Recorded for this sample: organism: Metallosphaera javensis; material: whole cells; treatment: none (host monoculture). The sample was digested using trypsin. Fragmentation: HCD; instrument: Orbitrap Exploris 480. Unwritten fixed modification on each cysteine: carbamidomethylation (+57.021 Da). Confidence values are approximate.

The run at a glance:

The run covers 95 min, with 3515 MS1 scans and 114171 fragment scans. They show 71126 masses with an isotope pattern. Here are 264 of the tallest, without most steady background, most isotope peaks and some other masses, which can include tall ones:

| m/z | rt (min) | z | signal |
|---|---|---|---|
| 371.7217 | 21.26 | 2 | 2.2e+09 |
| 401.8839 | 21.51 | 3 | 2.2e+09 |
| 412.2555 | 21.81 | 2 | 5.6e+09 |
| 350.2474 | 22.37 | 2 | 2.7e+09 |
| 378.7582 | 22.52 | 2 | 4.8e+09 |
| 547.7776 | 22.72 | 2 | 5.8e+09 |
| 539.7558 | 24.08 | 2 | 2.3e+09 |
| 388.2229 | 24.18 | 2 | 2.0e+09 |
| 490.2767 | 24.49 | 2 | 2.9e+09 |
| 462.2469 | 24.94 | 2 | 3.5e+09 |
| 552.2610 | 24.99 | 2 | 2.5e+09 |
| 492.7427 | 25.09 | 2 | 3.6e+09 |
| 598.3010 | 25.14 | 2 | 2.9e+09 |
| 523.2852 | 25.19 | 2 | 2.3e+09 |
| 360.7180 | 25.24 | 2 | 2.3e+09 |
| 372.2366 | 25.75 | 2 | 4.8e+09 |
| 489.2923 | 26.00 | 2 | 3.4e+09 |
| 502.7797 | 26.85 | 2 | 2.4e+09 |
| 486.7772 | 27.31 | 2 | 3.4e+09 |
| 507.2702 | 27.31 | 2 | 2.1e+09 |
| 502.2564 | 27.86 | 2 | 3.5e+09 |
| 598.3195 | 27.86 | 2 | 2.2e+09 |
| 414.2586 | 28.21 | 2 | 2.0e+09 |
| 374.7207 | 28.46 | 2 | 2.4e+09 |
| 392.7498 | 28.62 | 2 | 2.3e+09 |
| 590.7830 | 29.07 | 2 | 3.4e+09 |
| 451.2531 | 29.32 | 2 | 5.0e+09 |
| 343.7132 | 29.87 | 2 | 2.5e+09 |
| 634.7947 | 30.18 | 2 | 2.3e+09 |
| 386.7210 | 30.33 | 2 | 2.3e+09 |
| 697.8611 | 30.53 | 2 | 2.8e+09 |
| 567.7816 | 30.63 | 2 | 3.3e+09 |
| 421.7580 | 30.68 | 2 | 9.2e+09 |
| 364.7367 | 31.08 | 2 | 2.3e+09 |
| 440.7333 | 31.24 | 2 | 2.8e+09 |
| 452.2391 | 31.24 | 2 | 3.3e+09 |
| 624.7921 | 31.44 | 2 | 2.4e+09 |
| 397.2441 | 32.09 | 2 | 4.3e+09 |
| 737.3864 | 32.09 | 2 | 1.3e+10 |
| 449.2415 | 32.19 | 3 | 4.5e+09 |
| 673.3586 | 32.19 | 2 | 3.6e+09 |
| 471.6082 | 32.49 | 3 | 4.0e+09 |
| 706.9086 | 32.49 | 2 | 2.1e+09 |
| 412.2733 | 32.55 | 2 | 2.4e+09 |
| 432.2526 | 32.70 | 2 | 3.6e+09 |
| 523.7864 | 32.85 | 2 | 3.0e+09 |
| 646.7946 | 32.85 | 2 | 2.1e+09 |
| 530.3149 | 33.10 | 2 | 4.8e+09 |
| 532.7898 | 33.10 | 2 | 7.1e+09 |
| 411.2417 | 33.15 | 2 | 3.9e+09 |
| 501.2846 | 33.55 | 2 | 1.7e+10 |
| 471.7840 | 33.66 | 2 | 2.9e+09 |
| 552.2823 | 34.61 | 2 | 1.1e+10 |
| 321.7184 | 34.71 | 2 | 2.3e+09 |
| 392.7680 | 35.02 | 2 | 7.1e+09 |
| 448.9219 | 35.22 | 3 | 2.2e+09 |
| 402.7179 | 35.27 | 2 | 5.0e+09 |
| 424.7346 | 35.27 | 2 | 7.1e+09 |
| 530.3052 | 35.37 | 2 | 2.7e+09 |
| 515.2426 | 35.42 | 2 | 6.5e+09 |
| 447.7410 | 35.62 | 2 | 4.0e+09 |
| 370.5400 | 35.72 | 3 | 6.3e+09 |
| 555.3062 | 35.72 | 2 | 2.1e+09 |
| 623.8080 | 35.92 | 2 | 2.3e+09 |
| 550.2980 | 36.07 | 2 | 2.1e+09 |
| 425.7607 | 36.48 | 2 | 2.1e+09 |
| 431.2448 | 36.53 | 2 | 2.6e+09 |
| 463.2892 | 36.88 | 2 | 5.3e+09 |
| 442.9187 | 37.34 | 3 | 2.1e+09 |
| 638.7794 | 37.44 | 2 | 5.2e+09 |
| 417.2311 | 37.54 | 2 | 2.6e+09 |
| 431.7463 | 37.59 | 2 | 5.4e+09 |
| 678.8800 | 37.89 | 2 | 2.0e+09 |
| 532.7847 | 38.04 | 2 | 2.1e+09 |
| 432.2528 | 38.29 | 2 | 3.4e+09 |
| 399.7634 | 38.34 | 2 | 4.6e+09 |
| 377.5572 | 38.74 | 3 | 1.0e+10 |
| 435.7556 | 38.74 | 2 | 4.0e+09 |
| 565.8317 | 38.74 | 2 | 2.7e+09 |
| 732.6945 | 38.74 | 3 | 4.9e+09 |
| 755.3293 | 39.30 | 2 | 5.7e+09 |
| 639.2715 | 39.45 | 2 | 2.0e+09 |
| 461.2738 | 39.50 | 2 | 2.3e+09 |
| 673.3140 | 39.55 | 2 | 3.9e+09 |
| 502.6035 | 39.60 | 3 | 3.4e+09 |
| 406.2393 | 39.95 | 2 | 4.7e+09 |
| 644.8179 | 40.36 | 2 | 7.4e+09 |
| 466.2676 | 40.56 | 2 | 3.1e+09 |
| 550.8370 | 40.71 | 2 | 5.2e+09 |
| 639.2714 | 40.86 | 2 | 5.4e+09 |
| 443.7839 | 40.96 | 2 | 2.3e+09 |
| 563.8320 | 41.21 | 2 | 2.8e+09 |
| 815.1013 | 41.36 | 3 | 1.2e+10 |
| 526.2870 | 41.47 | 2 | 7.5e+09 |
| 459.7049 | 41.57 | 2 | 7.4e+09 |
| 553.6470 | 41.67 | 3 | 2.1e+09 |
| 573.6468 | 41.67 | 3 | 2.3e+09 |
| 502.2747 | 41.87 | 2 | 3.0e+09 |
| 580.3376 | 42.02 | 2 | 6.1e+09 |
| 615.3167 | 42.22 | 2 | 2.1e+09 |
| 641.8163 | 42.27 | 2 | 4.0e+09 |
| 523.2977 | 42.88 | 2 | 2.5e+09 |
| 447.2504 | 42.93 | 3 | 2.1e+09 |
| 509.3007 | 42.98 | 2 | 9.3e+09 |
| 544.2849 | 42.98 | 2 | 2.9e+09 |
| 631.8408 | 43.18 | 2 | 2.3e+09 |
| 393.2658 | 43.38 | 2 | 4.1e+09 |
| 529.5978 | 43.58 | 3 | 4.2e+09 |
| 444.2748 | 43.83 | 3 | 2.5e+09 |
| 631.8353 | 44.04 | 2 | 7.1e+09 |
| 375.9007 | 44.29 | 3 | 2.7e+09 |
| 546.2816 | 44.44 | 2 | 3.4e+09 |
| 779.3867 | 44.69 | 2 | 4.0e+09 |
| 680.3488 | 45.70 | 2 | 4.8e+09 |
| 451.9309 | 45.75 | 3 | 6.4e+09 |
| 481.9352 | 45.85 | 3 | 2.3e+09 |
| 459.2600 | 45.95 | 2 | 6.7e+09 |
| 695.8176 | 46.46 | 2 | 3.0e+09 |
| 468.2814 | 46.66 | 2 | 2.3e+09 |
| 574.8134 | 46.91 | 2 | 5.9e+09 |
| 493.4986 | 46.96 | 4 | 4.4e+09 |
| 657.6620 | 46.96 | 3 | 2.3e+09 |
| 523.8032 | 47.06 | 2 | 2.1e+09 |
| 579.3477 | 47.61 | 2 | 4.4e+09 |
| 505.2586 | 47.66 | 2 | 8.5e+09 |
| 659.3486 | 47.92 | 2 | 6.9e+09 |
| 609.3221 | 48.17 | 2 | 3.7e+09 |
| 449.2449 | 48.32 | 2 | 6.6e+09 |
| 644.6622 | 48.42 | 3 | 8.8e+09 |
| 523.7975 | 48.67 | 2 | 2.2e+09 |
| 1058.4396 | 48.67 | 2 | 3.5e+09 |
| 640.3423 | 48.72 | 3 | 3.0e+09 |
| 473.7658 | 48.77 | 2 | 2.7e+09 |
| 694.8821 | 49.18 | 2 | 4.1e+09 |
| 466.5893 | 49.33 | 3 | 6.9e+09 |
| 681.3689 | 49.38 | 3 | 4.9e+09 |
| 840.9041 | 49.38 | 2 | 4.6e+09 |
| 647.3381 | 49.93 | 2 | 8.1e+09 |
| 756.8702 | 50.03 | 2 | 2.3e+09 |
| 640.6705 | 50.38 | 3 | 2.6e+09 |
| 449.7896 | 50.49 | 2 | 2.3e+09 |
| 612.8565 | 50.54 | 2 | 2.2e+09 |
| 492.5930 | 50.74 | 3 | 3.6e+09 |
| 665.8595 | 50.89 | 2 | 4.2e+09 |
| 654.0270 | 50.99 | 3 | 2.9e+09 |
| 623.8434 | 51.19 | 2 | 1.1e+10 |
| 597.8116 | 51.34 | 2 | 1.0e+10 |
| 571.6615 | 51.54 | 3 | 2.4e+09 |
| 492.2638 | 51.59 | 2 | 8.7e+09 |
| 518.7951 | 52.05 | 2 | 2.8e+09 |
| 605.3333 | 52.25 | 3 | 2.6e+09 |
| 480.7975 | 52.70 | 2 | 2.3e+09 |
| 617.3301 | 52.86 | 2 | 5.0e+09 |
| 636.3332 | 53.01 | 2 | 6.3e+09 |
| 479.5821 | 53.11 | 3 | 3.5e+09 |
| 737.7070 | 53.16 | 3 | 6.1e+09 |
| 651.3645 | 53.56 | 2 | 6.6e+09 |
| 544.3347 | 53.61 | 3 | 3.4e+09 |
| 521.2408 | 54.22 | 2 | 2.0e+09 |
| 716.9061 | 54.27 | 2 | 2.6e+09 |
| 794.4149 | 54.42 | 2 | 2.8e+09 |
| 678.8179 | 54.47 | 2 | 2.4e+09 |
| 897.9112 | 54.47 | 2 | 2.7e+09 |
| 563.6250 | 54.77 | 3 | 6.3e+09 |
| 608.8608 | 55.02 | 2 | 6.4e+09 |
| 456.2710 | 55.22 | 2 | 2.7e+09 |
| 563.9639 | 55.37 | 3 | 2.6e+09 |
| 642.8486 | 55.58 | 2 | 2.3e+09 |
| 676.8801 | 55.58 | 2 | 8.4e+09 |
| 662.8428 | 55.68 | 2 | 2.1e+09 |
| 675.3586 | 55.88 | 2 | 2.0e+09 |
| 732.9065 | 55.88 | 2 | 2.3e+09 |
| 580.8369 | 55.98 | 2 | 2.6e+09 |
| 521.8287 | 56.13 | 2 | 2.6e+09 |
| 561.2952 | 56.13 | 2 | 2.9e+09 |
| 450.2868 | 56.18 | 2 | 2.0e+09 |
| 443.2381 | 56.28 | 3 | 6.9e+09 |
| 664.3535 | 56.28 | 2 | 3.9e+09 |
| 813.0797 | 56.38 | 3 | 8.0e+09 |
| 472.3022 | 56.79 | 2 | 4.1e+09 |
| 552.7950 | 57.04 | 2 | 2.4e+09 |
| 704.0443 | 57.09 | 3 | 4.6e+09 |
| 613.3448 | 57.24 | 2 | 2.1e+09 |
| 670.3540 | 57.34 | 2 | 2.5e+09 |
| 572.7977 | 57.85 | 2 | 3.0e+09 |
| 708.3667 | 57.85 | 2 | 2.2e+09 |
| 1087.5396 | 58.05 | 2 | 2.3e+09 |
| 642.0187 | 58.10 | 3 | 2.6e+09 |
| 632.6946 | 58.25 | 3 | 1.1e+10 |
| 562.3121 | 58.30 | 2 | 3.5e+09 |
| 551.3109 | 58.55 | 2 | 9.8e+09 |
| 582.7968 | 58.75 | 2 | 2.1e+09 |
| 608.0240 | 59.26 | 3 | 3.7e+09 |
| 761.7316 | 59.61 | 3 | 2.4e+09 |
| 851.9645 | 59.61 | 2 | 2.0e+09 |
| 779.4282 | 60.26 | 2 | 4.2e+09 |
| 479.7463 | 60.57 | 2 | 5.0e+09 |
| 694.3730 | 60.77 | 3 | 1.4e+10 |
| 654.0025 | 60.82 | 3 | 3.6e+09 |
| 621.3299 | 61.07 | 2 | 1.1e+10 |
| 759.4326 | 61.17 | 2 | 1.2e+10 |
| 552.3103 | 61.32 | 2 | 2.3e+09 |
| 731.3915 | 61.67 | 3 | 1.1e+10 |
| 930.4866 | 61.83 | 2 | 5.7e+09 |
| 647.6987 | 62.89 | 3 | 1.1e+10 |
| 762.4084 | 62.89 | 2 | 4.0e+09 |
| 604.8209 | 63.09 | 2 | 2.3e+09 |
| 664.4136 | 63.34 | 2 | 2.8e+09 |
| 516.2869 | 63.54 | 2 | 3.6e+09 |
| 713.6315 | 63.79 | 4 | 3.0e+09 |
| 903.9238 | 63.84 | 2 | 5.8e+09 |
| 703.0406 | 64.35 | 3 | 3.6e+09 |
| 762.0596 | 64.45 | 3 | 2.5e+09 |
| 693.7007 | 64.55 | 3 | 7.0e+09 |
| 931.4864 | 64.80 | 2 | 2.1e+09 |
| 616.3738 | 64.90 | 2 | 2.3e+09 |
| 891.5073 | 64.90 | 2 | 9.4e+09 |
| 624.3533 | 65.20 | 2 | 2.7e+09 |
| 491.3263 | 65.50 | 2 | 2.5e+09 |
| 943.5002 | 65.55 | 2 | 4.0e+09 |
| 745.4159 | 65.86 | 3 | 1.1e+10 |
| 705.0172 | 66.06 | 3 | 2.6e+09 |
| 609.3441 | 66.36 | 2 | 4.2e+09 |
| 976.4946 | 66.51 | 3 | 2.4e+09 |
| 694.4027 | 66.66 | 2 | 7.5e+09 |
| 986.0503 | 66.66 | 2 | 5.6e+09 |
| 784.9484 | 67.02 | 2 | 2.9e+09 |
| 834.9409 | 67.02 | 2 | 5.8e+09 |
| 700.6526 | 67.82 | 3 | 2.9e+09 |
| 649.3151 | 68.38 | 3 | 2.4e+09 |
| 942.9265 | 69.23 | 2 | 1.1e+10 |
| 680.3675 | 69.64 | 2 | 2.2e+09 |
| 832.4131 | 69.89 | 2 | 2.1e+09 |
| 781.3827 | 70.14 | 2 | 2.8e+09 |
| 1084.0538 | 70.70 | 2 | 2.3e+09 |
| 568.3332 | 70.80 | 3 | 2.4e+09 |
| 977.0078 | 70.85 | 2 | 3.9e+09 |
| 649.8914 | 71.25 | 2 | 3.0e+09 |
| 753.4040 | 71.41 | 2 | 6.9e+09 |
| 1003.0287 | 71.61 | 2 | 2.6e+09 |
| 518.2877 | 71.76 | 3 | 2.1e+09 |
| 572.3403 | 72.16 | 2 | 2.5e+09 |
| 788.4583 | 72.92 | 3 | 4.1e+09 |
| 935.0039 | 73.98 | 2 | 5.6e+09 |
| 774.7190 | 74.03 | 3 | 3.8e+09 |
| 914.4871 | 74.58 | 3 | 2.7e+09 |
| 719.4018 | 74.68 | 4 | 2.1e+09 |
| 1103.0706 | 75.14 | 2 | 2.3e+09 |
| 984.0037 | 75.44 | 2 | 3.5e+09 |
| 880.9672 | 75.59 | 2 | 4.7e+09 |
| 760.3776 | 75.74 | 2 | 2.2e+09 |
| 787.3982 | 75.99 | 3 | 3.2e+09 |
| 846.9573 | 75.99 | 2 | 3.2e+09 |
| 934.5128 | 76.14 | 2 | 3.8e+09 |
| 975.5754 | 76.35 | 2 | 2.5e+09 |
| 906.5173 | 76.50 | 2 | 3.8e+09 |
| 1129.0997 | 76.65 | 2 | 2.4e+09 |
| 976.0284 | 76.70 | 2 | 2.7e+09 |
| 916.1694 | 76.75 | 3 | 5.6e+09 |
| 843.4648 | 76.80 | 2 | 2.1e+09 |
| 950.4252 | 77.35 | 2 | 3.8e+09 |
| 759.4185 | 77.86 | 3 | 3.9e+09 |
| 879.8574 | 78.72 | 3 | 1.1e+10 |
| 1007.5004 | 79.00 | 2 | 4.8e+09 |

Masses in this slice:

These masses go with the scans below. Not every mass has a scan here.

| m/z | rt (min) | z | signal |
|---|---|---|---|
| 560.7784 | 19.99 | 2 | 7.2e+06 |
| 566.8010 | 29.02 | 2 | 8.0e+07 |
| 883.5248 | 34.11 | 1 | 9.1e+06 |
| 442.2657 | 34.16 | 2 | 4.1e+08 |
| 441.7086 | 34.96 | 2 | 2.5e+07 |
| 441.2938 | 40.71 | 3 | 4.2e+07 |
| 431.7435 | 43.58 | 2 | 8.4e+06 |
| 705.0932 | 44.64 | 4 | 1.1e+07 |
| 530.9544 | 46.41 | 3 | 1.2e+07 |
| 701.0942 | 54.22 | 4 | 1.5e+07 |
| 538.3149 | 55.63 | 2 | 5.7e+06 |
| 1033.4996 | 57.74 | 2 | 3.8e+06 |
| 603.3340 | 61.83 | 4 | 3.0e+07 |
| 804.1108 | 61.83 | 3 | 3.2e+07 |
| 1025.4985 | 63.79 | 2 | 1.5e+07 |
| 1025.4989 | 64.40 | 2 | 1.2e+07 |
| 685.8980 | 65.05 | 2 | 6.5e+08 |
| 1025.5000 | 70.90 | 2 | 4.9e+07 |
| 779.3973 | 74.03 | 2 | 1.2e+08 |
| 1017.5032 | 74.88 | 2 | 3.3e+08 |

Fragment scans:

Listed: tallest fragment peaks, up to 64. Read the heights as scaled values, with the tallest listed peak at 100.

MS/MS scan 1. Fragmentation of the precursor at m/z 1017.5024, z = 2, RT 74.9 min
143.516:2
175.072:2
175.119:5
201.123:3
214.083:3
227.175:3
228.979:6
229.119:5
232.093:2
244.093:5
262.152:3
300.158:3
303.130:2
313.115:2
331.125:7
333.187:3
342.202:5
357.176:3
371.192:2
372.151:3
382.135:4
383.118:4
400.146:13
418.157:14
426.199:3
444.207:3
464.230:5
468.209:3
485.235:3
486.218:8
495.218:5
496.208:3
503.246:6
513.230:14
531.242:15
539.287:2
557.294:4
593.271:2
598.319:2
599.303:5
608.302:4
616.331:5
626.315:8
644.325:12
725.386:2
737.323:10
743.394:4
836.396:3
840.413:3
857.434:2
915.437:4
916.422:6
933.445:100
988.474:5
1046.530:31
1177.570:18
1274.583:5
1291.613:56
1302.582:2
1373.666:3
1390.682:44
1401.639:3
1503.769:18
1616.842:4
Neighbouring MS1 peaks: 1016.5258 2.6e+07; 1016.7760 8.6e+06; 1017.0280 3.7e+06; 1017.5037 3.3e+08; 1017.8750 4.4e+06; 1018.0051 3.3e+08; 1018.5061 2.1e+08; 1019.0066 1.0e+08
Candidates: {"SSGADLLVNMLPVGSEMASR": "99%"}
Peak assignments: 933.445 -> y(9), 1291.613 -> y(12), 1390.682 -> y(13), 1046.530 -> y(10), 1177.570 -> y(11), 1503.769 -> y(14), 531.242 -> b(6), 513.230 -> b(6)-H2O, 418.157 -> b(5), 400.146 -> b(5)-H2O, 644.325 -> b(7), 737.323 -> y(7), 626.315 -> b(7)-H2O, 331.125 -> int(SGAD), 503.246 -> a(6), 916.422 -> y(9)-NH3, 342.202 -> int(DLL), 229.119 -> int(DL), 464.230 -> y(4), 988.474 -> b(10), 1274.583 -> y(12)-NH3, 175.119 -> y(1), 244.093 -> int(GAD), 616.331 -> a(7), 743.394 -> b(8), 915.437 -> y(9)-H2O, 1616.842 -> y(15), 201.123 -> int(DL-CO), 836.396 -> y(8), 357.176 -> int(GADL), 214.083 -> b(3)-H2O, 840.413 -> b(9)-NH3, 227.175 -> int(LL), 262.152 -> y(2), 333.187 -> y(3), 1373.666 -> y(13)-NH3, 303.130 -> b(4), 232.093 -> b(3), 725.386 -> b(8)-H2O, 857.434 -> b(9), 175.072 -> b(2), 593.271 -> y(5)

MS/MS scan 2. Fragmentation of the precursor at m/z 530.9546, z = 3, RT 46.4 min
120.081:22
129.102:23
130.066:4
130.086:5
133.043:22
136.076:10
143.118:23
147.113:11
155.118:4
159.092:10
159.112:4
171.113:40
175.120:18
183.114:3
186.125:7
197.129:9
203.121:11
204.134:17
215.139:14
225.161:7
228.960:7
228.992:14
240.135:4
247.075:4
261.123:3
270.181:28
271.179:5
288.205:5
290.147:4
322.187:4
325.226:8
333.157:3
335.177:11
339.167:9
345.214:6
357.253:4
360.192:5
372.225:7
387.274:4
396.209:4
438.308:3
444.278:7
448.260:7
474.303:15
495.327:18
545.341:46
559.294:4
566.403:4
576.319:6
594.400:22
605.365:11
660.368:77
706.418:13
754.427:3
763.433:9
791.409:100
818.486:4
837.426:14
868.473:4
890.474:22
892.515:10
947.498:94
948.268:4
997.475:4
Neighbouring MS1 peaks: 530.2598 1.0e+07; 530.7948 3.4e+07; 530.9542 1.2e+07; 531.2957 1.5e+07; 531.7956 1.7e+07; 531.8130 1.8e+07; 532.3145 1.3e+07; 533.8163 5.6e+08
Candidates: {"KPVLGVCGGFQIMGK": "99%"}
Peak assignments: 129.102 -> y(1)-H2O, 133.043 -> imm. C(cam), 120.081 -> imm. F, 594.400 -> b(6), 495.327 -> b(5), 204.134 -> y(2), 837.426 -> y(8), 335.177 -> y(3), 147.113 -> y(1), 325.226 -> b(3), 448.260 -> y(4), 186.125 -> y(2)-H2O, 576.319 -> y(5), 130.086 -> y(1)-NH3, 868.473 -> b(9), 997.475 -> y(9), 559.294 -> y(5)-NH3, 566.403 -> a(6), 438.308 -> b(4), 754.427 -> b(7)

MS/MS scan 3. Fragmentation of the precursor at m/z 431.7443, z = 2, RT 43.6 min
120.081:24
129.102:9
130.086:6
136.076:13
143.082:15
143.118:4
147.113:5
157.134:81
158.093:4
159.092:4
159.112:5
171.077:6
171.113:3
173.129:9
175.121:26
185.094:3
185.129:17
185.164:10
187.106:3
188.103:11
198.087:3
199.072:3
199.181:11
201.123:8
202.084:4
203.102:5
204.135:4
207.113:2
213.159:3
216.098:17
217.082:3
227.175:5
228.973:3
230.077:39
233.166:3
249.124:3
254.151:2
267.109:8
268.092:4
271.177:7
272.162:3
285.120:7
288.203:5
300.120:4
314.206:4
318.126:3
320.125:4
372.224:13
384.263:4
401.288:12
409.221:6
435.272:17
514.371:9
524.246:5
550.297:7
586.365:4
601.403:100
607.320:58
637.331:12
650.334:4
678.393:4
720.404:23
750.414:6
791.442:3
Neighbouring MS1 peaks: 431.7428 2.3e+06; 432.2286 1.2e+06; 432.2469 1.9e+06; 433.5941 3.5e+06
Candidates: {"AAIGDFIR": "98%"}
Peak assignments: 607.320 -> y(5), 175.121 -> y(1), 120.081 -> imm. F, 720.404 -> y(6), 435.272 -> y(3), 143.082 -> b(2), 271.177 -> y(2)-NH3, 550.297 -> y(4), 288.203 -> y(2), 158.093 -> y(1)-NH3, 320.125 -> int(GDF), 791.442 -> y(7)

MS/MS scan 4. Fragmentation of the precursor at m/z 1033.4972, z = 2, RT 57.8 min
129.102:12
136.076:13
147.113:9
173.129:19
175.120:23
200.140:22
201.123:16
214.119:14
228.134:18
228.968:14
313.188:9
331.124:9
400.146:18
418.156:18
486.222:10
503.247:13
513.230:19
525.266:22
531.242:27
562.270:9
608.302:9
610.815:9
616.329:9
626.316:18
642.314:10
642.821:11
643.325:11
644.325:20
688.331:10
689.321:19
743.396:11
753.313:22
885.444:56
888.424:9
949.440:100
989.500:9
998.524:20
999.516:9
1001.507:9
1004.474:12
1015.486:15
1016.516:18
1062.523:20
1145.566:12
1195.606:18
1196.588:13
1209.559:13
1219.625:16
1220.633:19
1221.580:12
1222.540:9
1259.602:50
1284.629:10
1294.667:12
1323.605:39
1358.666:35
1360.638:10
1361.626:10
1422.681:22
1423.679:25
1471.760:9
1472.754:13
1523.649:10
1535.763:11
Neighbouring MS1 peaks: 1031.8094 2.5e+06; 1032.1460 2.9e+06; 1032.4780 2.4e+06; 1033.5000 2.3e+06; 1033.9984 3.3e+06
Relative to scan 1, this peptide measures about 31.99 Da heavier. The peaks in common include scan 1's b(5), b(6), b(7), b(8) and y(1). Moved by the same mass: that scan's y(11) to 1209.559, y(12) to 1323.605, y(13) to 1422.681, y(14) to 1535.763.
Candidates: {"SSGADLLVNM(ox)LPVGSEM(ox)ASR": "90%"}
Peak assignments: 949.440 -> y(9), 885.444 -> y(9)-CH4SO, 1259.602 -> y(12)-CH4SO, 1323.605 -> y(12), 531.242 -> b(6), 1423.679 -> y(13) 13C, 175.120 -> y(1), 753.313 -> y(7), 1422.681 -> y(13), 1062.523 -> y(10), 644.325 -> b(7), 998.524 -> y(10)-CH4SO, 513.230 -> b(6)-H2O, 689.321 -> y(7)-CH4SO, 418.156 -> b(5), 400.146 -> b(5)-H2O, 626.316 -> b(7)-H2O, 1209.559 -> y(11), 1472.754 -> y(14)-CH4SO 13C, 503.247 -> a(6), 1196.588 -> b(12)-H2O, 1145.566 -> y(11)-CH4SO, 1004.474 -> b(10), 1535.763 -> y(14), 743.396 -> b(8), 616.329 -> a(7), 331.124 -> int(SGAD), 1471.760 -> y(14)-CH4SO, 1001.507 -> parent-CH4SO++

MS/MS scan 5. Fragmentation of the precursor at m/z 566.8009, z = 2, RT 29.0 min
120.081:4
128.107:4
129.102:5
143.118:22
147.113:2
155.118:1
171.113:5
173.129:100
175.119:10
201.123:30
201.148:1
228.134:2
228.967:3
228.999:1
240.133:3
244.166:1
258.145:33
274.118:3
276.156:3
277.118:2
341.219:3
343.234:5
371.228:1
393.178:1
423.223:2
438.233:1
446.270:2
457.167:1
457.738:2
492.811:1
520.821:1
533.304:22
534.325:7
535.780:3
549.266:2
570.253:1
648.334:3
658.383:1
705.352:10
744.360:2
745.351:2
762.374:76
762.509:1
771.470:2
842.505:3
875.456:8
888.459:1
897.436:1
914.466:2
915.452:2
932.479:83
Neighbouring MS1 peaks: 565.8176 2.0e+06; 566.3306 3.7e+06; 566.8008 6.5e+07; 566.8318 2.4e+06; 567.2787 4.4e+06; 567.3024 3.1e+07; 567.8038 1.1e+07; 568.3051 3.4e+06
Candidates: {"TVGIGGDSGTIR": "99%"}
Peak assignments: 173.129 -> a(2), 932.479 -> y(10), 762.374 -> y(8), 258.145 -> b(3), 201.123 -> b(2), 143.118 -> int(GI-CO), 533.304 -> y(5), 705.352 -> y(7), 175.119 -> y(1), 875.456 -> y(9), 343.234 -> a(4), 171.113 -> int(GI), 240.133 -> b(3)-H2O, 648.334 -> y(6), 745.351 -> y(8)-NH3, 457.738 -> y(10)-H2O++, 915.452 -> y(10)-NH3, 446.270 -> y(4), 914.466 -> y(10)-H2O, 228.134 -> int(GIG), 371.228 -> b(4), 438.233 -> y(9)++

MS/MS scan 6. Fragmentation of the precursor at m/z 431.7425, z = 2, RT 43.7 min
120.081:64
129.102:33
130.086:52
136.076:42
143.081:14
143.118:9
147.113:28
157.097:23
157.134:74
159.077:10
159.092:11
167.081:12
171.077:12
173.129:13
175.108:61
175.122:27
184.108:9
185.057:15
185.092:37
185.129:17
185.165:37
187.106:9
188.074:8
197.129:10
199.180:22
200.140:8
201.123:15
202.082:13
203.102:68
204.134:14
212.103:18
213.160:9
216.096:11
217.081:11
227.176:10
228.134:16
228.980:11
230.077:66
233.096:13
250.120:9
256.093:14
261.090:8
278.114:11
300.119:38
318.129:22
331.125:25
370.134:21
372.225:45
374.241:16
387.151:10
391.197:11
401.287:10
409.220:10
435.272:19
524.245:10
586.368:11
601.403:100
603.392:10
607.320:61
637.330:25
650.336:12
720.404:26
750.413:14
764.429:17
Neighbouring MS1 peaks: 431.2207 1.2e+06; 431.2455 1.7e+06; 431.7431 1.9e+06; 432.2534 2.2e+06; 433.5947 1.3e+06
Candidates: {"AAIGDFIR": "40%"}
Peak assignments: 120.081 -> imm. F, 607.320 -> y(5), 175.122 -> y(1), 720.404 -> y(6), 435.272 -> y(3), 143.081 -> b(2)

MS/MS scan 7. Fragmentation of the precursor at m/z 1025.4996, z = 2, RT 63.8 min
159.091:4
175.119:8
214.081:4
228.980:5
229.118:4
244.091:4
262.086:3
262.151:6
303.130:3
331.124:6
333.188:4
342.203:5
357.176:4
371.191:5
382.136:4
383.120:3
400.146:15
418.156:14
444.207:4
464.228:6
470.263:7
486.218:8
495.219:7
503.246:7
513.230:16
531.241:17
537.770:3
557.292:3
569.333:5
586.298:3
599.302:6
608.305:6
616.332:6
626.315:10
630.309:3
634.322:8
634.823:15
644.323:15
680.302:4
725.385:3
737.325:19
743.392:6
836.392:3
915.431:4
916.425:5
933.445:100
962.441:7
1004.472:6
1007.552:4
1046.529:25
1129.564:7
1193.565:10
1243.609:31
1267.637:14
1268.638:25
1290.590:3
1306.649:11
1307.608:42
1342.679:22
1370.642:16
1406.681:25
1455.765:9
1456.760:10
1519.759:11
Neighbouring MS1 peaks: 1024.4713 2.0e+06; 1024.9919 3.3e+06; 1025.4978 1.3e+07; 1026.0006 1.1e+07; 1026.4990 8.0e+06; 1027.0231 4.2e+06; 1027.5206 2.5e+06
Against scan 4, the neutral mass is about 16.00 Da lighter. Recurring here: that scan's b(5), b(6), b(7), b(8), b(10) and y(1). Moved by the same mass: scan 4's y(7) to 737.325, y(9) to 933.445, y(10) to 1046.529, y(11) to 1193.565, y(12) to 1307.608.
Candidates: {"SSGADLLVNM(ox)LPVGSEMASR": "99%"}
Peak assignments: 933.445 -> y(9), 1307.608 -> y(12), 1243.609 -> y(12)-CH4SO, 1046.529 -> y(10), 1406.681 -> y(13), 1342.679 -> y(13)-CH4SO, 737.325 -> y(7), 531.241 -> b(6), 513.230 -> b(6)-H2O, 400.146 -> b(5)-H2O, 644.323 -> b(7), 418.156 -> b(5), 1519.759 -> y(14), 1193.565 -> y(11), 1456.760 -> y(14)-CH4SO 13C, 626.315 -> b(7)-H2O, 1455.765 -> y(14)-CH4SO, 175.119 -> y(1), 1129.564 -> y(11)-CH4SO, 503.246 -> a(6), 464.228 -> y(4), 616.332 -> a(7), 743.392 -> b(8), 1004.472 -> b(10), 331.124 -> int(SGAD), 262.151 -> y(2), 342.203 -> int(DLL), 916.425 -> y(9)-NH3, 680.302 -> y(6), 333.188 -> y(3), 357.176 -> int(GADL), 244.091 -> int(GAD), 229.118 -> int(DL), 214.081 -> b(3)-H2O, 915.431 -> y(9)-H2O, 725.385 -> b(8)-H2O, 303.130 -> b(4), 1290.590 -> y(12)-NH3, 836.392 -> y(8), 262.086 -> int(NM(ox))

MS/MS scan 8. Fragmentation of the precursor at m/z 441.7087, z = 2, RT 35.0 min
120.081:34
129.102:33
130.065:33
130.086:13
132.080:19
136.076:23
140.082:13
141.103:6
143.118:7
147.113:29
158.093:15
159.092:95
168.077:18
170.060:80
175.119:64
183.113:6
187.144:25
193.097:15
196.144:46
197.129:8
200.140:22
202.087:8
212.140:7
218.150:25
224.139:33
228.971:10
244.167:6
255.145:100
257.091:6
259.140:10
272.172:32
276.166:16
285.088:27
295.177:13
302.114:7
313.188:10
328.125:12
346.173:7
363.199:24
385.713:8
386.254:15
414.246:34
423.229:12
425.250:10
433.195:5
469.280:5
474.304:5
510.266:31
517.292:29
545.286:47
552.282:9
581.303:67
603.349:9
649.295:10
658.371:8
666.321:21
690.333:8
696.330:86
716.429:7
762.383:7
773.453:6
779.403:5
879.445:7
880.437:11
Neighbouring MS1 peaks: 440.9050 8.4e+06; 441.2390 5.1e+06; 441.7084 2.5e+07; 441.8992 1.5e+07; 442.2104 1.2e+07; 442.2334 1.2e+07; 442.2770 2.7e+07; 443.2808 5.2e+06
Candidates: {"WDAFSTR": "99%"}
Peak assignments: 159.092 -> imm. W, 696.330 -> y(6), 581.303 -> y(5), 175.119 -> y(1), 120.081 -> imm. F, 510.266 -> y(4), 363.199 -> y(3), 276.166 -> y(2), 158.093 -> y(1)-NH3, 259.140 -> y(2)-NH3, 302.114 -> b(2), 346.173 -> y(3)-NH3, 433.195 -> parent-NH3++
Probably co-isolated: RVSAMLNEFTR, charge 3, m/z 441.90; its peaks: 414.246 -> b(4), 545.286 -> b(5), 658.371 -> b(6), 666.321 -> y(5), 779.403 -> y(6)

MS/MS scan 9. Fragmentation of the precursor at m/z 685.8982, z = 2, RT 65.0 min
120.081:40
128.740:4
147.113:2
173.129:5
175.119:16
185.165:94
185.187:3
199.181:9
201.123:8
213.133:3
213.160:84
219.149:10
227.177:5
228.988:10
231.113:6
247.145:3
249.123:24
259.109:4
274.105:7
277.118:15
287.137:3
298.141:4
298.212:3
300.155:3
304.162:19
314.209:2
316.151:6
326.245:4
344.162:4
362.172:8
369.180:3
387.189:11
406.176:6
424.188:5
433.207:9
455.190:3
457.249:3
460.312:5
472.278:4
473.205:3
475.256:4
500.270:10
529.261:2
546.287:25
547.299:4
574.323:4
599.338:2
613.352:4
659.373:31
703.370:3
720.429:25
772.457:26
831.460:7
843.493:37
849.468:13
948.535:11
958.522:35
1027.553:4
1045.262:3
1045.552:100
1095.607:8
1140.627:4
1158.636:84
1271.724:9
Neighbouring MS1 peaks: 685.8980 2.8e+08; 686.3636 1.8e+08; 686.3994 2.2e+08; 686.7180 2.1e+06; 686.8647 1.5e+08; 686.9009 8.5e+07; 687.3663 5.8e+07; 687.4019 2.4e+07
Candidates: {"VLLSDALILEER": "99%"}
Peak assignments: 1045.552 -> y(9), 185.165 -> a(2), 1158.636 -> y(10), 213.160 -> b(2), 843.493 -> y(7), 958.522 -> y(8), 659.373 -> y(5), 772.457 -> y(6), 546.287 -> y(4), 304.162 -> y(2), 175.119 -> y(1), 387.189 -> int(LSDA), 1271.724 -> y(11), 433.207 -> y(3), 199.181 -> int(LL-CO), 201.123 -> int(LS), 274.105 -> int(SDA), 316.151 -> int(LSD), 227.177 -> int(LL), 173.129 -> int(LS-CO), 326.245 -> b(3), 1140.627 -> y(10)-H2O, 298.141 -> int(LSD-H2O), 287.137 -> y(2)-NH3, 298.212 -> int(ALI), 300.155 -> int(DAL), 314.209 -> int(LLS), 529.261 -> y(4)-NH3, 599.338 -> b(6)

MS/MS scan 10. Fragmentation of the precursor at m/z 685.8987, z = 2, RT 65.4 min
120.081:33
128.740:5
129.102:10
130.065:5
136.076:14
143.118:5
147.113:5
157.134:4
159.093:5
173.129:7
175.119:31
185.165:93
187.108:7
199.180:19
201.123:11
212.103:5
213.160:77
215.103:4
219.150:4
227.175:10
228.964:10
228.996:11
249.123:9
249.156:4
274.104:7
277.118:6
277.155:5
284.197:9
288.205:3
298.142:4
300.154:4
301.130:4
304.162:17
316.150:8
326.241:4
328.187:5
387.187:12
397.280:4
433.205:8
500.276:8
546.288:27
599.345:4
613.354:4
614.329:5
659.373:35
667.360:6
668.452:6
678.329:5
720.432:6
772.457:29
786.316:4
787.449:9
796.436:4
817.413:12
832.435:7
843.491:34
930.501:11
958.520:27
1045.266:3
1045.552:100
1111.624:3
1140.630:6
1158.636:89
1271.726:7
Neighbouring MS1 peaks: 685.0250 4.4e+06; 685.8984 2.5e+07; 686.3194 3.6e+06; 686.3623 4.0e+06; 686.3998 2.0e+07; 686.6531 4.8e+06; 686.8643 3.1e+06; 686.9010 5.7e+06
The same precursor as scan 9 and at about the same time. The peaks in common include that scan's y(4), y(5), y(6), y(7), y(8), y(9), y(10) and y(11).
Candidates: {"VLLSDALILEER": "99%"}
Peak assignments: 1045.552 -> y(9), 185.165 -> a(2), 1158.636 -> y(10), 213.160 -> b(2), 659.373 -> y(5), 843.491 -> y(7), 175.119 -> y(1), 772.457 -> y(6), 958.520 -> y(8), 546.288 -> y(4), 199.180 -> int(LL-CO), 304.162 -> y(2), 387.187 -> int(LSDA), 201.123 -> int(LS), 227.175 -> int(LL), 433.205 -> y(3), 316.150 -> int(LSD), 173.129 -> int(LS-CO), 274.104 -> int(SDA), 1271.726 -> y(11), 1140.630 -> y(10)-H2O, 599.345 -> b(6), 298.142 -> int(LSD-H2O), 300.154 -> int(DAL), 326.241 -> b(3)

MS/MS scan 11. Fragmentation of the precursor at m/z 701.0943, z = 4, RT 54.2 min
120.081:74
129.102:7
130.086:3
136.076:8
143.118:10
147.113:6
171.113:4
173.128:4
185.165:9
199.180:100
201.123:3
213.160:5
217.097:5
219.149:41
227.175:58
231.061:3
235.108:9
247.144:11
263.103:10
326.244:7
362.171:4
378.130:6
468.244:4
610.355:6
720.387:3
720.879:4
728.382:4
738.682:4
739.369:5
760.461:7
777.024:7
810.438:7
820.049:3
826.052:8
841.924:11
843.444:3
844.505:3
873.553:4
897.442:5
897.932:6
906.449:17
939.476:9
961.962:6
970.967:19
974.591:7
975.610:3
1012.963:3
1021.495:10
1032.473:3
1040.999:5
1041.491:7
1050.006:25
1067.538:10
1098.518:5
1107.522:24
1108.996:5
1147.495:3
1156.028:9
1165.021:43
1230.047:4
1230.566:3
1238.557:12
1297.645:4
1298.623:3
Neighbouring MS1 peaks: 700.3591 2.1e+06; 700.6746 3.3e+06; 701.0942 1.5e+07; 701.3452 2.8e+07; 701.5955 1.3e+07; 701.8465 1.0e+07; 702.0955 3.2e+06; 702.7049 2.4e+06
Candidates: {"LIIFDDGTEENEKMVQEAEK(me)YGTK": "40%"}
Peak assignments: 199.180 -> a(2), 120.081 -> imm. F, 227.175 -> b(2), 1067.538 -> y(9), 263.103 -> int(FD), 939.476 -> y(8), 235.108 -> int(FD-CO), 136.076 -> imm. Y, 810.438 -> y(7), 129.102 -> y(1)-H2O, 610.355 -> y(5), 378.130 -> int(FDD), 147.113 -> y(1), 1297.645 -> y(11), 468.244 -> y(4), 130.086 -> y(1)-NH3, 231.061 -> int(DD)

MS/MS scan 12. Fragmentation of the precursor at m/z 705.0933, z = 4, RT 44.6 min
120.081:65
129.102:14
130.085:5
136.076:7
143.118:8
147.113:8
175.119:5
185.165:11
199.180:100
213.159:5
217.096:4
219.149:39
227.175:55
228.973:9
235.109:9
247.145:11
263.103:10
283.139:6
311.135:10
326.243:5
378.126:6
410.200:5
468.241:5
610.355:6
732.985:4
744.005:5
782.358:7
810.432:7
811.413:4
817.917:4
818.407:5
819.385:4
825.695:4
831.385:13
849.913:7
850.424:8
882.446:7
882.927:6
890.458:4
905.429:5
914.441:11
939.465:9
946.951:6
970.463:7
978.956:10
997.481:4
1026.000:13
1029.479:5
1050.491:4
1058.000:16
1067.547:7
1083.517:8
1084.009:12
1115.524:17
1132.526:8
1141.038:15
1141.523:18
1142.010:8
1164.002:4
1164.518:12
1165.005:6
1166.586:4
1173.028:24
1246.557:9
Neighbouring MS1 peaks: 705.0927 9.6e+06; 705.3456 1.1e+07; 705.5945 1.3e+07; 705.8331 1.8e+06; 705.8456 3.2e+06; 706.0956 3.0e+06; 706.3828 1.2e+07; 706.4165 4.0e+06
Candidates: {"LIIFDDGTEENEKM(ox)VQEAEK(me)YGTK": "40%"}
Peak assignments: 199.180 -> a(2), 120.081 -> imm. F, 227.175 -> b(2), 1115.524 -> b(10)-H2O, 129.102 -> y(1)-H2O, 263.103 -> int(FD), 235.109 -> int(FD-CO), 939.465 -> y(8), 147.113 -> y(1), 136.076 -> imm. Y, 1067.547 -> y(9), 810.432 -> y(7), 610.355 -> y(5), 378.126 -> int(FDD), 468.241 -> y(4), 130.085 -> y(1)-NH3, 1166.586 -> y(10), 1050.491 -> y(9)-NH3

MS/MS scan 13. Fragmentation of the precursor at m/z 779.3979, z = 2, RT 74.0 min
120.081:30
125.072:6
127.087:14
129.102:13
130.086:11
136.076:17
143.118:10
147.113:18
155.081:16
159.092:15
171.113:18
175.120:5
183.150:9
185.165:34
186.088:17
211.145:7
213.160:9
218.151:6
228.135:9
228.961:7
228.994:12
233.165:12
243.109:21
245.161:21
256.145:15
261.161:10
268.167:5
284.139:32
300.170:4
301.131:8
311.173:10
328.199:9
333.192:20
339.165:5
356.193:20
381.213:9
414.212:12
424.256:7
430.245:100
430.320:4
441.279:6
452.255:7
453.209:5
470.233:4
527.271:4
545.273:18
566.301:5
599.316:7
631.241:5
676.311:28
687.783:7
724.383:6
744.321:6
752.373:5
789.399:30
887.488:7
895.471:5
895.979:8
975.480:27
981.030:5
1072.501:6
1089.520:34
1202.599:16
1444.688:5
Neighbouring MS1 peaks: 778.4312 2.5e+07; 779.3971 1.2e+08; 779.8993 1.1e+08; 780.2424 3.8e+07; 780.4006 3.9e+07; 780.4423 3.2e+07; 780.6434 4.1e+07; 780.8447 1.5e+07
Candidates: {"LGGQLNWIMDPWK": "99%"}
Peak assignments: 430.245 -> y(3), 1089.520 -> y(8), 284.139 -> int(PW), 789.399 -> y(6), 676.311 -> y(5), 975.480 -> y(7), 243.109 -> int(GGQ), 333.192 -> y(2), 356.193 -> b(4), 171.113 -> b(2), 545.273 -> y(4), 147.113 -> y(1), 186.088 -> int(GQ), 1202.599 -> y(9), 256.145 -> int(PW-CO), 159.092 -> imm. W, 129.102 -> y(1)-H2O, 414.212 -> int(LNW), 130.086 -> y(1)-NH3, 143.118 -> a(2), 228.135 -> b(3), 328.199 -> a(4), 301.131 -> int(NW), 452.255 -> b(5)-NH3, 1072.501 -> y(8)-NH3, 752.373 -> b(7)-NH3, 339.165 -> b(4)-NH3, 300.170 -> int(WI)

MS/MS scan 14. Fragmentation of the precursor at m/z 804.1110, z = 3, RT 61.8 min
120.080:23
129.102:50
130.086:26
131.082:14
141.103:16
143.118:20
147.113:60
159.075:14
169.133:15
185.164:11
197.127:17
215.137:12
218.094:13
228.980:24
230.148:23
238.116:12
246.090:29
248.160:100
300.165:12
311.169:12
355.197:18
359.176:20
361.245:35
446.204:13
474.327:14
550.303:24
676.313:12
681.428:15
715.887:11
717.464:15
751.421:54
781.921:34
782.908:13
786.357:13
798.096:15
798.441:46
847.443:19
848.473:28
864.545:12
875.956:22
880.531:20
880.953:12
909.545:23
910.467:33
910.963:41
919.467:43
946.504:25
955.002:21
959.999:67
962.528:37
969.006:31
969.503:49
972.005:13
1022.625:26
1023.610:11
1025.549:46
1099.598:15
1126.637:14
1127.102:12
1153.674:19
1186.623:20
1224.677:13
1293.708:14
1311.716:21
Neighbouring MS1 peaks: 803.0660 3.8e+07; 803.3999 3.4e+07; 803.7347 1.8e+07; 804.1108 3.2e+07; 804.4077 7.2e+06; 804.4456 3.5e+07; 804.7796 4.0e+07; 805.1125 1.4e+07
Candidates: {"GTPVIK(me)AVELMASHNMGSVIITK": "85%"}
Peak assignments: 248.160 -> y(2), 959.999 -> b(19)-H2O++, 147.113 -> y(1), 751.421 -> y(21)+++, 129.102 -> y(1)-H2O, 969.503 -> b(19)++ 13C, 798.441 -> parent-NH3+++, 1025.549 -> b(20)++, 919.467 -> b(18)++, 910.963 -> b(18)-NH3++, 962.528 -> y(9), 361.245 -> y(3), 781.921 -> b(15)++, 910.467 -> b(18)-H2O++, 969.006 -> b(19)++, 246.090 -> int(NM), 1022.625 -> b(10), 130.086 -> y(1)-NH3, 550.303 -> y(10)++, 909.545 -> b(9), 230.148 -> y(2)-H2O, 875.956 -> b(17)++, 1311.716 -> b(13), 1186.623 -> y(11), 847.443 -> b(16)++, 1153.674 -> b(11), 355.197 -> b(4), 197.127 -> int(PV), 681.428 -> b(7), 798.096 -> parent-H2O+++, 169.133 -> int(PV-CO), 1099.598 -> y(10), 717.464 -> y(7), 159.075 -> b(2), 1126.637 -> y(21)++, 131.082 -> a(2), 474.327 -> y(4), 1293.708 -> b(13)-H2O, 238.116 -> b(3)-H2O, 215.137 -> int(IT), 715.887 -> b(14)-H2O++

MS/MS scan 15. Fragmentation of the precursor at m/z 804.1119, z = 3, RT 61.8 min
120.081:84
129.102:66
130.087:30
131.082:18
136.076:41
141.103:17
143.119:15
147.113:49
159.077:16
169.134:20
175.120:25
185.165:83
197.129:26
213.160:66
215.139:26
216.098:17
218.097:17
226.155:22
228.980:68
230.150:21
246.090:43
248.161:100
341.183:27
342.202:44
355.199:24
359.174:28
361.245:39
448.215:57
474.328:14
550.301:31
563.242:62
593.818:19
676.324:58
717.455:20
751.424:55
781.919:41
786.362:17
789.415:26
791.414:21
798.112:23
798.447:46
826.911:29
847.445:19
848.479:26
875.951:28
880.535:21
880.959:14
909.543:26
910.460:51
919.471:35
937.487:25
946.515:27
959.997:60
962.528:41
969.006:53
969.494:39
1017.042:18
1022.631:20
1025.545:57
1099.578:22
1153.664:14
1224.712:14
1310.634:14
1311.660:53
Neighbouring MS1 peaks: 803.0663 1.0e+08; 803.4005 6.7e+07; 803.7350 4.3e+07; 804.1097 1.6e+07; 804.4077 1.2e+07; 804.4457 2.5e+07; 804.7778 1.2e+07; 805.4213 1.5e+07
Same precursor as scan 14 and at about the same time. Recurring here: scan 14's y(2), y(3), y(4), y(7), y(9), y(10), y(10)++ and y(21)+++.
Candidates: {"GTPVIK(me)AVELMASHNMGSVIITK": "65%", "GTPVIKAVE(me)LMASHNMGSVIITK": "20%"}
The site of the modification is ambiguous.
Peak assignments, taking the likeliest candidate: 248.161 -> y(2), 185.165 -> int(VI-CO), 129.102 -> y(1)-H2O, 213.160 -> int(VI), 959.997 -> b(19)-H2O++, 1025.545 -> b(20)++, 751.424 -> y(21)+++, 969.006 -> b(19)++, 910.460 -> b(18)-H2O++, 147.113 -> y(1), 798.447 -> parent-NH3+++, 342.202 -> int(VEL), 246.090 -> int(NM), 781.919 -> b(15)++, 962.528 -> y(9), 361.245 -> y(3), 919.471 -> b(18)++, 550.301 -> y(10)++, 130.087 -> y(1)-NH3, 875.951 -> b(17)++, 197.129 -> int(PV), 215.139 -> int(IT), 909.543 -> b(9), 848.479 -> y(8), 355.199 -> b(4), 798.112 -> parent-H2O+++, 1099.578 -> y(10), 230.150 -> y(2)-H2O, 1022.631 -> b(10), 169.134 -> int(PV-CO), 717.455 -> y(7), 847.445 -> b(16)++, 593.818 -> y(11)++, 131.082 -> a(2), 1017.042 -> b(20)-NH3++, 218.097 -> int(NM-CO), 159.077 -> b(2), 1224.712 -> b(12), 474.328 -> y(4), 1153.664 -> b(11)

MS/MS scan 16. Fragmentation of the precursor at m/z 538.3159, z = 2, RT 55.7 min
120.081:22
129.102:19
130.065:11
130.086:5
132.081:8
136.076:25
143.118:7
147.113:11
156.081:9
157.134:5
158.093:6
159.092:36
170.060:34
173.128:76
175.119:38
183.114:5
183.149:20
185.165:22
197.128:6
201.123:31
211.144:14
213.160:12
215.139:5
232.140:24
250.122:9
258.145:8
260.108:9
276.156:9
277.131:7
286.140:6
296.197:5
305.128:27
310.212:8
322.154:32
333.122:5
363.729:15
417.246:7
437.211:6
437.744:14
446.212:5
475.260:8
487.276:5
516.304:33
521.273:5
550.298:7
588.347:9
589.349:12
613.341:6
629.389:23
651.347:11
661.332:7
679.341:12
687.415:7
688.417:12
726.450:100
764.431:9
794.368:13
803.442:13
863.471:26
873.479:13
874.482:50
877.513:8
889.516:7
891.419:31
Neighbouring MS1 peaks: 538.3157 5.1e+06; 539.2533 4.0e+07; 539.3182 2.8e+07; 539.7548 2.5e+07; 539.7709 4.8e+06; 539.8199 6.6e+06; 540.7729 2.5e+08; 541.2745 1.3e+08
Candidates: {"VLSFIGGLGGR": "90%"}
Peak assignments: 175.119 -> y(1), 863.471 -> y(9), 232.140 -> y(2), 120.081 -> imm. F, 185.165 -> a(2), 213.160 -> b(2), 158.093 -> y(1)-NH3
Probably co-isolated: WPDELFDR, charge 2, m/z 539.25; its peaks: 437.211 -> y(3), 550.298 -> y(4), 679.341 -> y(5), 794.368 -> y(6), 891.419 -> y(7)

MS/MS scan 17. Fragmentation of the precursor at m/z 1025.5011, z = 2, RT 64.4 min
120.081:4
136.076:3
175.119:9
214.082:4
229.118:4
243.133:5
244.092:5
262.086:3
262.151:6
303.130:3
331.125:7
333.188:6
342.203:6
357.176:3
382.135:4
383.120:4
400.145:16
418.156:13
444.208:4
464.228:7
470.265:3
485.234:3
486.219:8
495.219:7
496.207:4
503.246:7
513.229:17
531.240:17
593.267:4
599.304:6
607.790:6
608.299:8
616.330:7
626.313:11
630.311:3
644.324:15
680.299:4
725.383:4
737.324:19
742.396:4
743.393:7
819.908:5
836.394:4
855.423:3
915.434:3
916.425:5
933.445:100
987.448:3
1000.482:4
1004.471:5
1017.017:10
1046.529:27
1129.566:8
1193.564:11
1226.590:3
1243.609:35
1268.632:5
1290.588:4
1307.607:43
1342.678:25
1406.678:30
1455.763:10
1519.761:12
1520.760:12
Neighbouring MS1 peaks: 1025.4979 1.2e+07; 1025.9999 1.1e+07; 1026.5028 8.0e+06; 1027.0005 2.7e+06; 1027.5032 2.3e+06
The same precursor as scan 7. Shared peaks include scan 7's y(7), y(8), y(9), y(10), y(11), y(12), y(13) and y(14).
Candidates: {"SSGADLLVNM(ox)LPVGSEMASR": "99%"}
Peak assignments: 933.445 -> y(9), 1307.607 -> y(12), 1243.609 -> y(12)-CH4SO, 1406.678 -> y(13), 1046.529 -> y(10), 1342.678 -> y(13)-CH4SO, 737.324 -> y(7), 531.240 -> b(6), 513.229 -> b(6)-H2O, 400.145 -> b(5)-H2O, 644.324 -> b(7), 418.156 -> b(5), 1520.760 -> y(14) 13C, 1519.761 -> y(14), 626.313 -> b(7)-H2O, 1193.564 -> y(11), 1455.763 -> y(14)-CH4SO, 175.119 -> y(1), 1129.566 -> y(11)-CH4SO, 331.125 -> int(SGAD), 464.228 -> y(4), 503.246 -> a(6), 616.330 -> a(7), 743.393 -> b(8), 333.188 -> y(3), 342.203 -> int(DLL), 262.151 -> y(2), 1004.471 -> b(10), 244.092 -> int(GAD), 916.425 -> y(9)-NH3, 725.383 -> b(8)-H2O, 214.082 -> b(3)-H2O, 593.267 -> y(5), 680.299 -> y(6), 229.118 -> int(DL), 1290.588 -> y(12)-NH3, 836.394 -> y(8), 262.086 -> int(NM(ox)), 357.176 -> int(GADL), 915.434 -> y(9)-H2O, 987.448 -> b(10)-NH3, 303.130 -> b(4)

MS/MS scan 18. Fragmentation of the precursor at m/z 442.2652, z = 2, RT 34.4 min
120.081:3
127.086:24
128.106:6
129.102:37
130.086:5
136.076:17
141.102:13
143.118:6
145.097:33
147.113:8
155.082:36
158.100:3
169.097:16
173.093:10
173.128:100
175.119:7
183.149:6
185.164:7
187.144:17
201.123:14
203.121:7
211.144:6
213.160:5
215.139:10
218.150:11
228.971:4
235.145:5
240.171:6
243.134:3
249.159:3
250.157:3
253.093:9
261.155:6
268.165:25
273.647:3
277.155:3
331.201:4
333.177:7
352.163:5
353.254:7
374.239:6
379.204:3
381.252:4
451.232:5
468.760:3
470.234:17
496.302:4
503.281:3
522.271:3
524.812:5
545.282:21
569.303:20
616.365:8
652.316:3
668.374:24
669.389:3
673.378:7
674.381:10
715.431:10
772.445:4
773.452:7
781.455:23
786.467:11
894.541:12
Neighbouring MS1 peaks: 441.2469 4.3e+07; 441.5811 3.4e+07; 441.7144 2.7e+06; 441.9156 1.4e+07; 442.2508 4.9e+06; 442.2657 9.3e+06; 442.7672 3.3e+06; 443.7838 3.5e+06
Candidates: {"PAVLELGGK": "99%"}
Peak assignments: 129.102 -> y(1)-H2O, 268.165 -> b(3), 169.097 -> b(2), 141.102 -> a(2), 786.467 -> y(8), 715.431 -> y(7), 147.113 -> y(1), 616.365 -> y(6), 353.254 -> a(4), 240.171 -> a(3), 261.155 -> y(3), 374.239 -> y(4), 130.086 -> y(1)-NH3, 381.252 -> b(4), 503.281 -> y(5), 250.157 -> b(3)-H2O

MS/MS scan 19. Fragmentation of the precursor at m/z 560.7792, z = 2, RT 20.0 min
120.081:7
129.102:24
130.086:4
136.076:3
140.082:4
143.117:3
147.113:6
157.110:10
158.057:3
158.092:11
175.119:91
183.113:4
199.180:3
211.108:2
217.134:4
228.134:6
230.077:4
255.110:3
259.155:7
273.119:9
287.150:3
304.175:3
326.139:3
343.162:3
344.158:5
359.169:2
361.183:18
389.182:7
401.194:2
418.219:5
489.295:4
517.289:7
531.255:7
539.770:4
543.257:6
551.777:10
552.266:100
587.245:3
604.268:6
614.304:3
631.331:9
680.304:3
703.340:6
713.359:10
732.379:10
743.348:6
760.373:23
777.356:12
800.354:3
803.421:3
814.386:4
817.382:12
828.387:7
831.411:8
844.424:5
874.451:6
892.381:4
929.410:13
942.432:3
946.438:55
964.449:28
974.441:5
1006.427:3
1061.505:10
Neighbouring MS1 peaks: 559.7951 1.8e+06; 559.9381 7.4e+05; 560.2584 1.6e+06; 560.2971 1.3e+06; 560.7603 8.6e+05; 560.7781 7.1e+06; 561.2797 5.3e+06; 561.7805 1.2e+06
Candidates: {"RFNVNEADR": "99%"}
Peak assignments: 552.266 -> parent-NH3++, 175.119 -> y(1), 946.438 -> b(8), 964.449 -> y(8), 760.373 -> b(6), 361.183 -> y(3), 929.410 -> b(8)-NH3, 817.382 -> y(7), 158.092 -> y(1)-NH3, 551.777 -> parent-H2O++, 157.110 -> y(1)-H2O, 732.379 -> a(6), 631.331 -> b(5), 273.119 -> y(2)-NH3, 831.411 -> b(7), 517.289 -> b(4), 120.081 -> imm. F, 703.340 -> y(6), 743.348 -> b(6)-NH3, 604.268 -> y(5), 344.158 -> y(3)-NH3, 418.219 -> b(3), 489.295 -> a(4), 814.386 -> b(7)-NH3, 800.354 -> y(7)-NH3, 614.304 -> b(5)-NH3, 803.421 -> a(7), 587.245 -> y(5)-NH3, 304.175 -> b(2), 287.150 -> b(2)-NH3, 401.194 -> b(3)-NH3
Probably co-isolated: INDPTQM(ox)ER, charge 2, m/z 560.26; its peaks: 228.134 -> b(2), 343.162 -> b(3), 680.304 -> y(5), 777.356 -> y(6), 892.381 -> y(7), 1006.427 -> y(8)

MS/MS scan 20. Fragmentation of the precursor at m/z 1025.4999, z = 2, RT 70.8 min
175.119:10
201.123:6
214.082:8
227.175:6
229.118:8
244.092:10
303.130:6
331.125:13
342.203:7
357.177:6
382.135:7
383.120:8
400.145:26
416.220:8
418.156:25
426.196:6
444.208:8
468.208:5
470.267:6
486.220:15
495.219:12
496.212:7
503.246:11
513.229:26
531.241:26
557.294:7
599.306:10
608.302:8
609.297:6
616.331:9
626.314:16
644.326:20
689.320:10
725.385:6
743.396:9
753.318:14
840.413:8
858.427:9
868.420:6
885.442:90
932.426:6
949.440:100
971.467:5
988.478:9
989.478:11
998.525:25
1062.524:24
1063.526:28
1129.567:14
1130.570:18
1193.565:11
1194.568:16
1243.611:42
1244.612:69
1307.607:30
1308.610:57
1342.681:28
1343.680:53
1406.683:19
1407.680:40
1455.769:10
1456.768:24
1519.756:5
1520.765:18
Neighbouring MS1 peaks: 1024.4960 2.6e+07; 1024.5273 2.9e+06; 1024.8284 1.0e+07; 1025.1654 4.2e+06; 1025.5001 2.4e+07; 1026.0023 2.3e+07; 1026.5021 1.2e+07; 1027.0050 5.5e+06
Same precursor as scan 7, but 7 min later. A modification may sit on another residue here, which would move the fragments between the two sites. Recurring here: that scan's b(6), b(7), b(8), y(1), y(11), y(12), y(13) and y(14).
Candidates: {"SSGADLLVNMLPVGSEM(ox)ASR": "99%"}
Peak assignments: 949.440 -> y(9), 885.442 -> y(9)-CH4SO, 1243.611 -> y(12)-CH4SO, 1307.607 -> y(12), 1063.526 -> y(10) 13C, 1342.681 -> y(13)-CH4SO, 531.241 -> b(6), 400.145 -> b(5)-H2O, 513.229 -> b(6)-H2O, 418.156 -> b(5), 998.525 -> y(10)-CH4SO, 1062.524 -> y(10), 644.326 -> b(7), 1406.683 -> y(13), 1130.570 -> y(11)-CH4SO 13C, 1194.568 -> y(11) 13C, 626.314 -> b(7)-H2O, 753.318 -> y(7), 1129.567 -> y(11)-CH4SO, 331.125 -> int(SGAD), 1193.565 -> y(11), 503.246 -> a(6), 989.478 -> b(10) 13C, 1455.769 -> y(14)-CH4SO, 175.119 -> y(1), 244.092 -> int(GAD), 689.320 -> y(7)-CH4SO, 988.478 -> b(10), 743.396 -> b(8), 616.331 -> a(7), 214.082 -> b(3)-H2O, 840.413 -> b(9)-NH3, 342.203 -> int(DLL), 303.130 -> b(4), 357.177 -> int(GADL), 725.385 -> b(8)-H2O, 1519.756 -> y(14)

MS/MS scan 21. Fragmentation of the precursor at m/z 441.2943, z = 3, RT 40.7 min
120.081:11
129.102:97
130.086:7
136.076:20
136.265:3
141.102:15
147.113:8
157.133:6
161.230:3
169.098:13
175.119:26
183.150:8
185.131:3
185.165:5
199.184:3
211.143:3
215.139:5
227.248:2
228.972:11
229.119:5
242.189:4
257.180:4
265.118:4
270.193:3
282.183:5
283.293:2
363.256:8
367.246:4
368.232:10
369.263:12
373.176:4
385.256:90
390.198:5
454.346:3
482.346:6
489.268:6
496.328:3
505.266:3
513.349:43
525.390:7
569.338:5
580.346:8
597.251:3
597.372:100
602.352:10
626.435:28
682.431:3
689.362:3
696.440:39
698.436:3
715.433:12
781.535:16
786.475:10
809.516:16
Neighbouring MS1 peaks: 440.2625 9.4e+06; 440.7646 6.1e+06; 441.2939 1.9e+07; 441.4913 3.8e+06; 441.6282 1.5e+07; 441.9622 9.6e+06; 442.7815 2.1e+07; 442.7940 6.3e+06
Candidates: {"RIVLDVLKPIR": "70%", "RLVLDVLKPIR": "25%"}
The sequence fits with Ile and with Leu.
Peak assignments, taking the likeliest candidate: 597.372 -> b(5), 385.256 -> y(3), 513.349 -> y(4), 696.440 -> b(6), 626.435 -> y(5), 175.119 -> y(1), 781.535 -> a(7), 809.516 -> b(7), 369.263 -> b(3), 368.232 -> y(3)-NH3, 183.150 -> int(PI-CO), 580.346 -> b(5)-NH3, 363.256 -> y(6)++, 482.346 -> b(4), 229.119 -> int(LD), 257.180 -> y(4)++, 367.246 -> y(3)-H2O, 496.328 -> y(4)-NH3, 185.131 -> b(3)++, 211.143 -> int(PI), 270.193 -> b(2)

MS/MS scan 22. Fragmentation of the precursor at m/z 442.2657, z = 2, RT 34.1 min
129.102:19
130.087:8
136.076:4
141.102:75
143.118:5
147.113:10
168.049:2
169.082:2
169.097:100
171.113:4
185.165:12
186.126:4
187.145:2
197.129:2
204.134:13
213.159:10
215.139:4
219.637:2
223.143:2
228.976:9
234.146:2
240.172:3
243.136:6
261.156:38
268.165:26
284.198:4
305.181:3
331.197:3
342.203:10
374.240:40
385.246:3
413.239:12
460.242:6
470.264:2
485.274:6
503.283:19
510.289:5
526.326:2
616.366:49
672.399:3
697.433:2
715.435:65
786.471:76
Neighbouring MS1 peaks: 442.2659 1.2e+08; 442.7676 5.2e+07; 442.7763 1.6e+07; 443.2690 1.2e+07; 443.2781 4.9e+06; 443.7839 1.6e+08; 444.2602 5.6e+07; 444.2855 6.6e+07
The same precursor as scan 18 and at about the same time. Shared peaks include scan 18's b(3), y(1), y(3), y(4), y(5), y(6), y(7) and y(8).
Candidates: {"PAVLELGGK": "99%"}
Peak assignments: 169.097 -> b(2), 786.471 -> y(8), 141.102 -> a(2), 715.435 -> y(7), 616.366 -> y(6), 374.240 -> y(4), 261.156 -> y(3), 268.165 -> b(3), 503.283 -> y(5), 129.102 -> y(1)-H2O, 204.134 -> y(2), 185.165 -> int(VL-CO), 413.239 -> int(AVLE), 147.113 -> y(1), 342.203 -> int(VLE), 213.159 -> int(VL), 130.087 -> y(1)-NH3, 485.274 -> y(5)-H2O, 243.136 -> y(5)-H2O++, 510.289 -> b(5), 143.118 -> int(AV-CO), 171.113 -> int(AV), 284.198 -> int(AVL), 186.126 -> y(2)-H2O, 240.172 -> a(3)

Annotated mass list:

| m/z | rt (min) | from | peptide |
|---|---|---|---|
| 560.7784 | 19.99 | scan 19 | RFNVNEADR |
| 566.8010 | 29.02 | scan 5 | TVGIGGDSGTIR |
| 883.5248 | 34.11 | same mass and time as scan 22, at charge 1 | PAVLELGGK |
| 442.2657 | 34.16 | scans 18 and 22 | PAVLELGGK |
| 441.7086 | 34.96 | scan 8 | WDAFSTR |
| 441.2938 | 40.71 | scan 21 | RIVLDVLKPIR (I or L uncertain) |
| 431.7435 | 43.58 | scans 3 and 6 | AAIGDFIR |
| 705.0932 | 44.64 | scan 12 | LIIFDDGTEENEKM(ox)VQEAEK(me)YGTK (only a guess) |
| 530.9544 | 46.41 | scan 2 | KPVLGVCGGFQIMGK |
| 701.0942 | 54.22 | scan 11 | LIIFDDGTEENEKMVQEAEK(me)YGTK (only a guess) |
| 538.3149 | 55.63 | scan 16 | VLSFIGGLGGR |
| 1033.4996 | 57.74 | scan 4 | SSGADLLVNM(ox)LPVGSEM(ox)ASR |
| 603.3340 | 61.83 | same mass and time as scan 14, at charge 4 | GTPVIK(me)AVELMASHNMGSVIITK |
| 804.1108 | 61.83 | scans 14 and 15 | GTPVIK(me)AVELMASHNMGSVIITK |
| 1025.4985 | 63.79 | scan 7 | SSGADLLVNM(ox)LPVGSEMASR |
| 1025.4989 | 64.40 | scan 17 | SSGADLLVNM(ox)LPVGSEMASR |
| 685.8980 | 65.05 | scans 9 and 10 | VLLSDALILEER |
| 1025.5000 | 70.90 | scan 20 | SSGADLLVNMLPVGSEM(ox)ASR |
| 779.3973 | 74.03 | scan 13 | LGGQLNWIMDPWK |
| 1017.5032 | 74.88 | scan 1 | SSGADLLVNMLPVGSEMASR |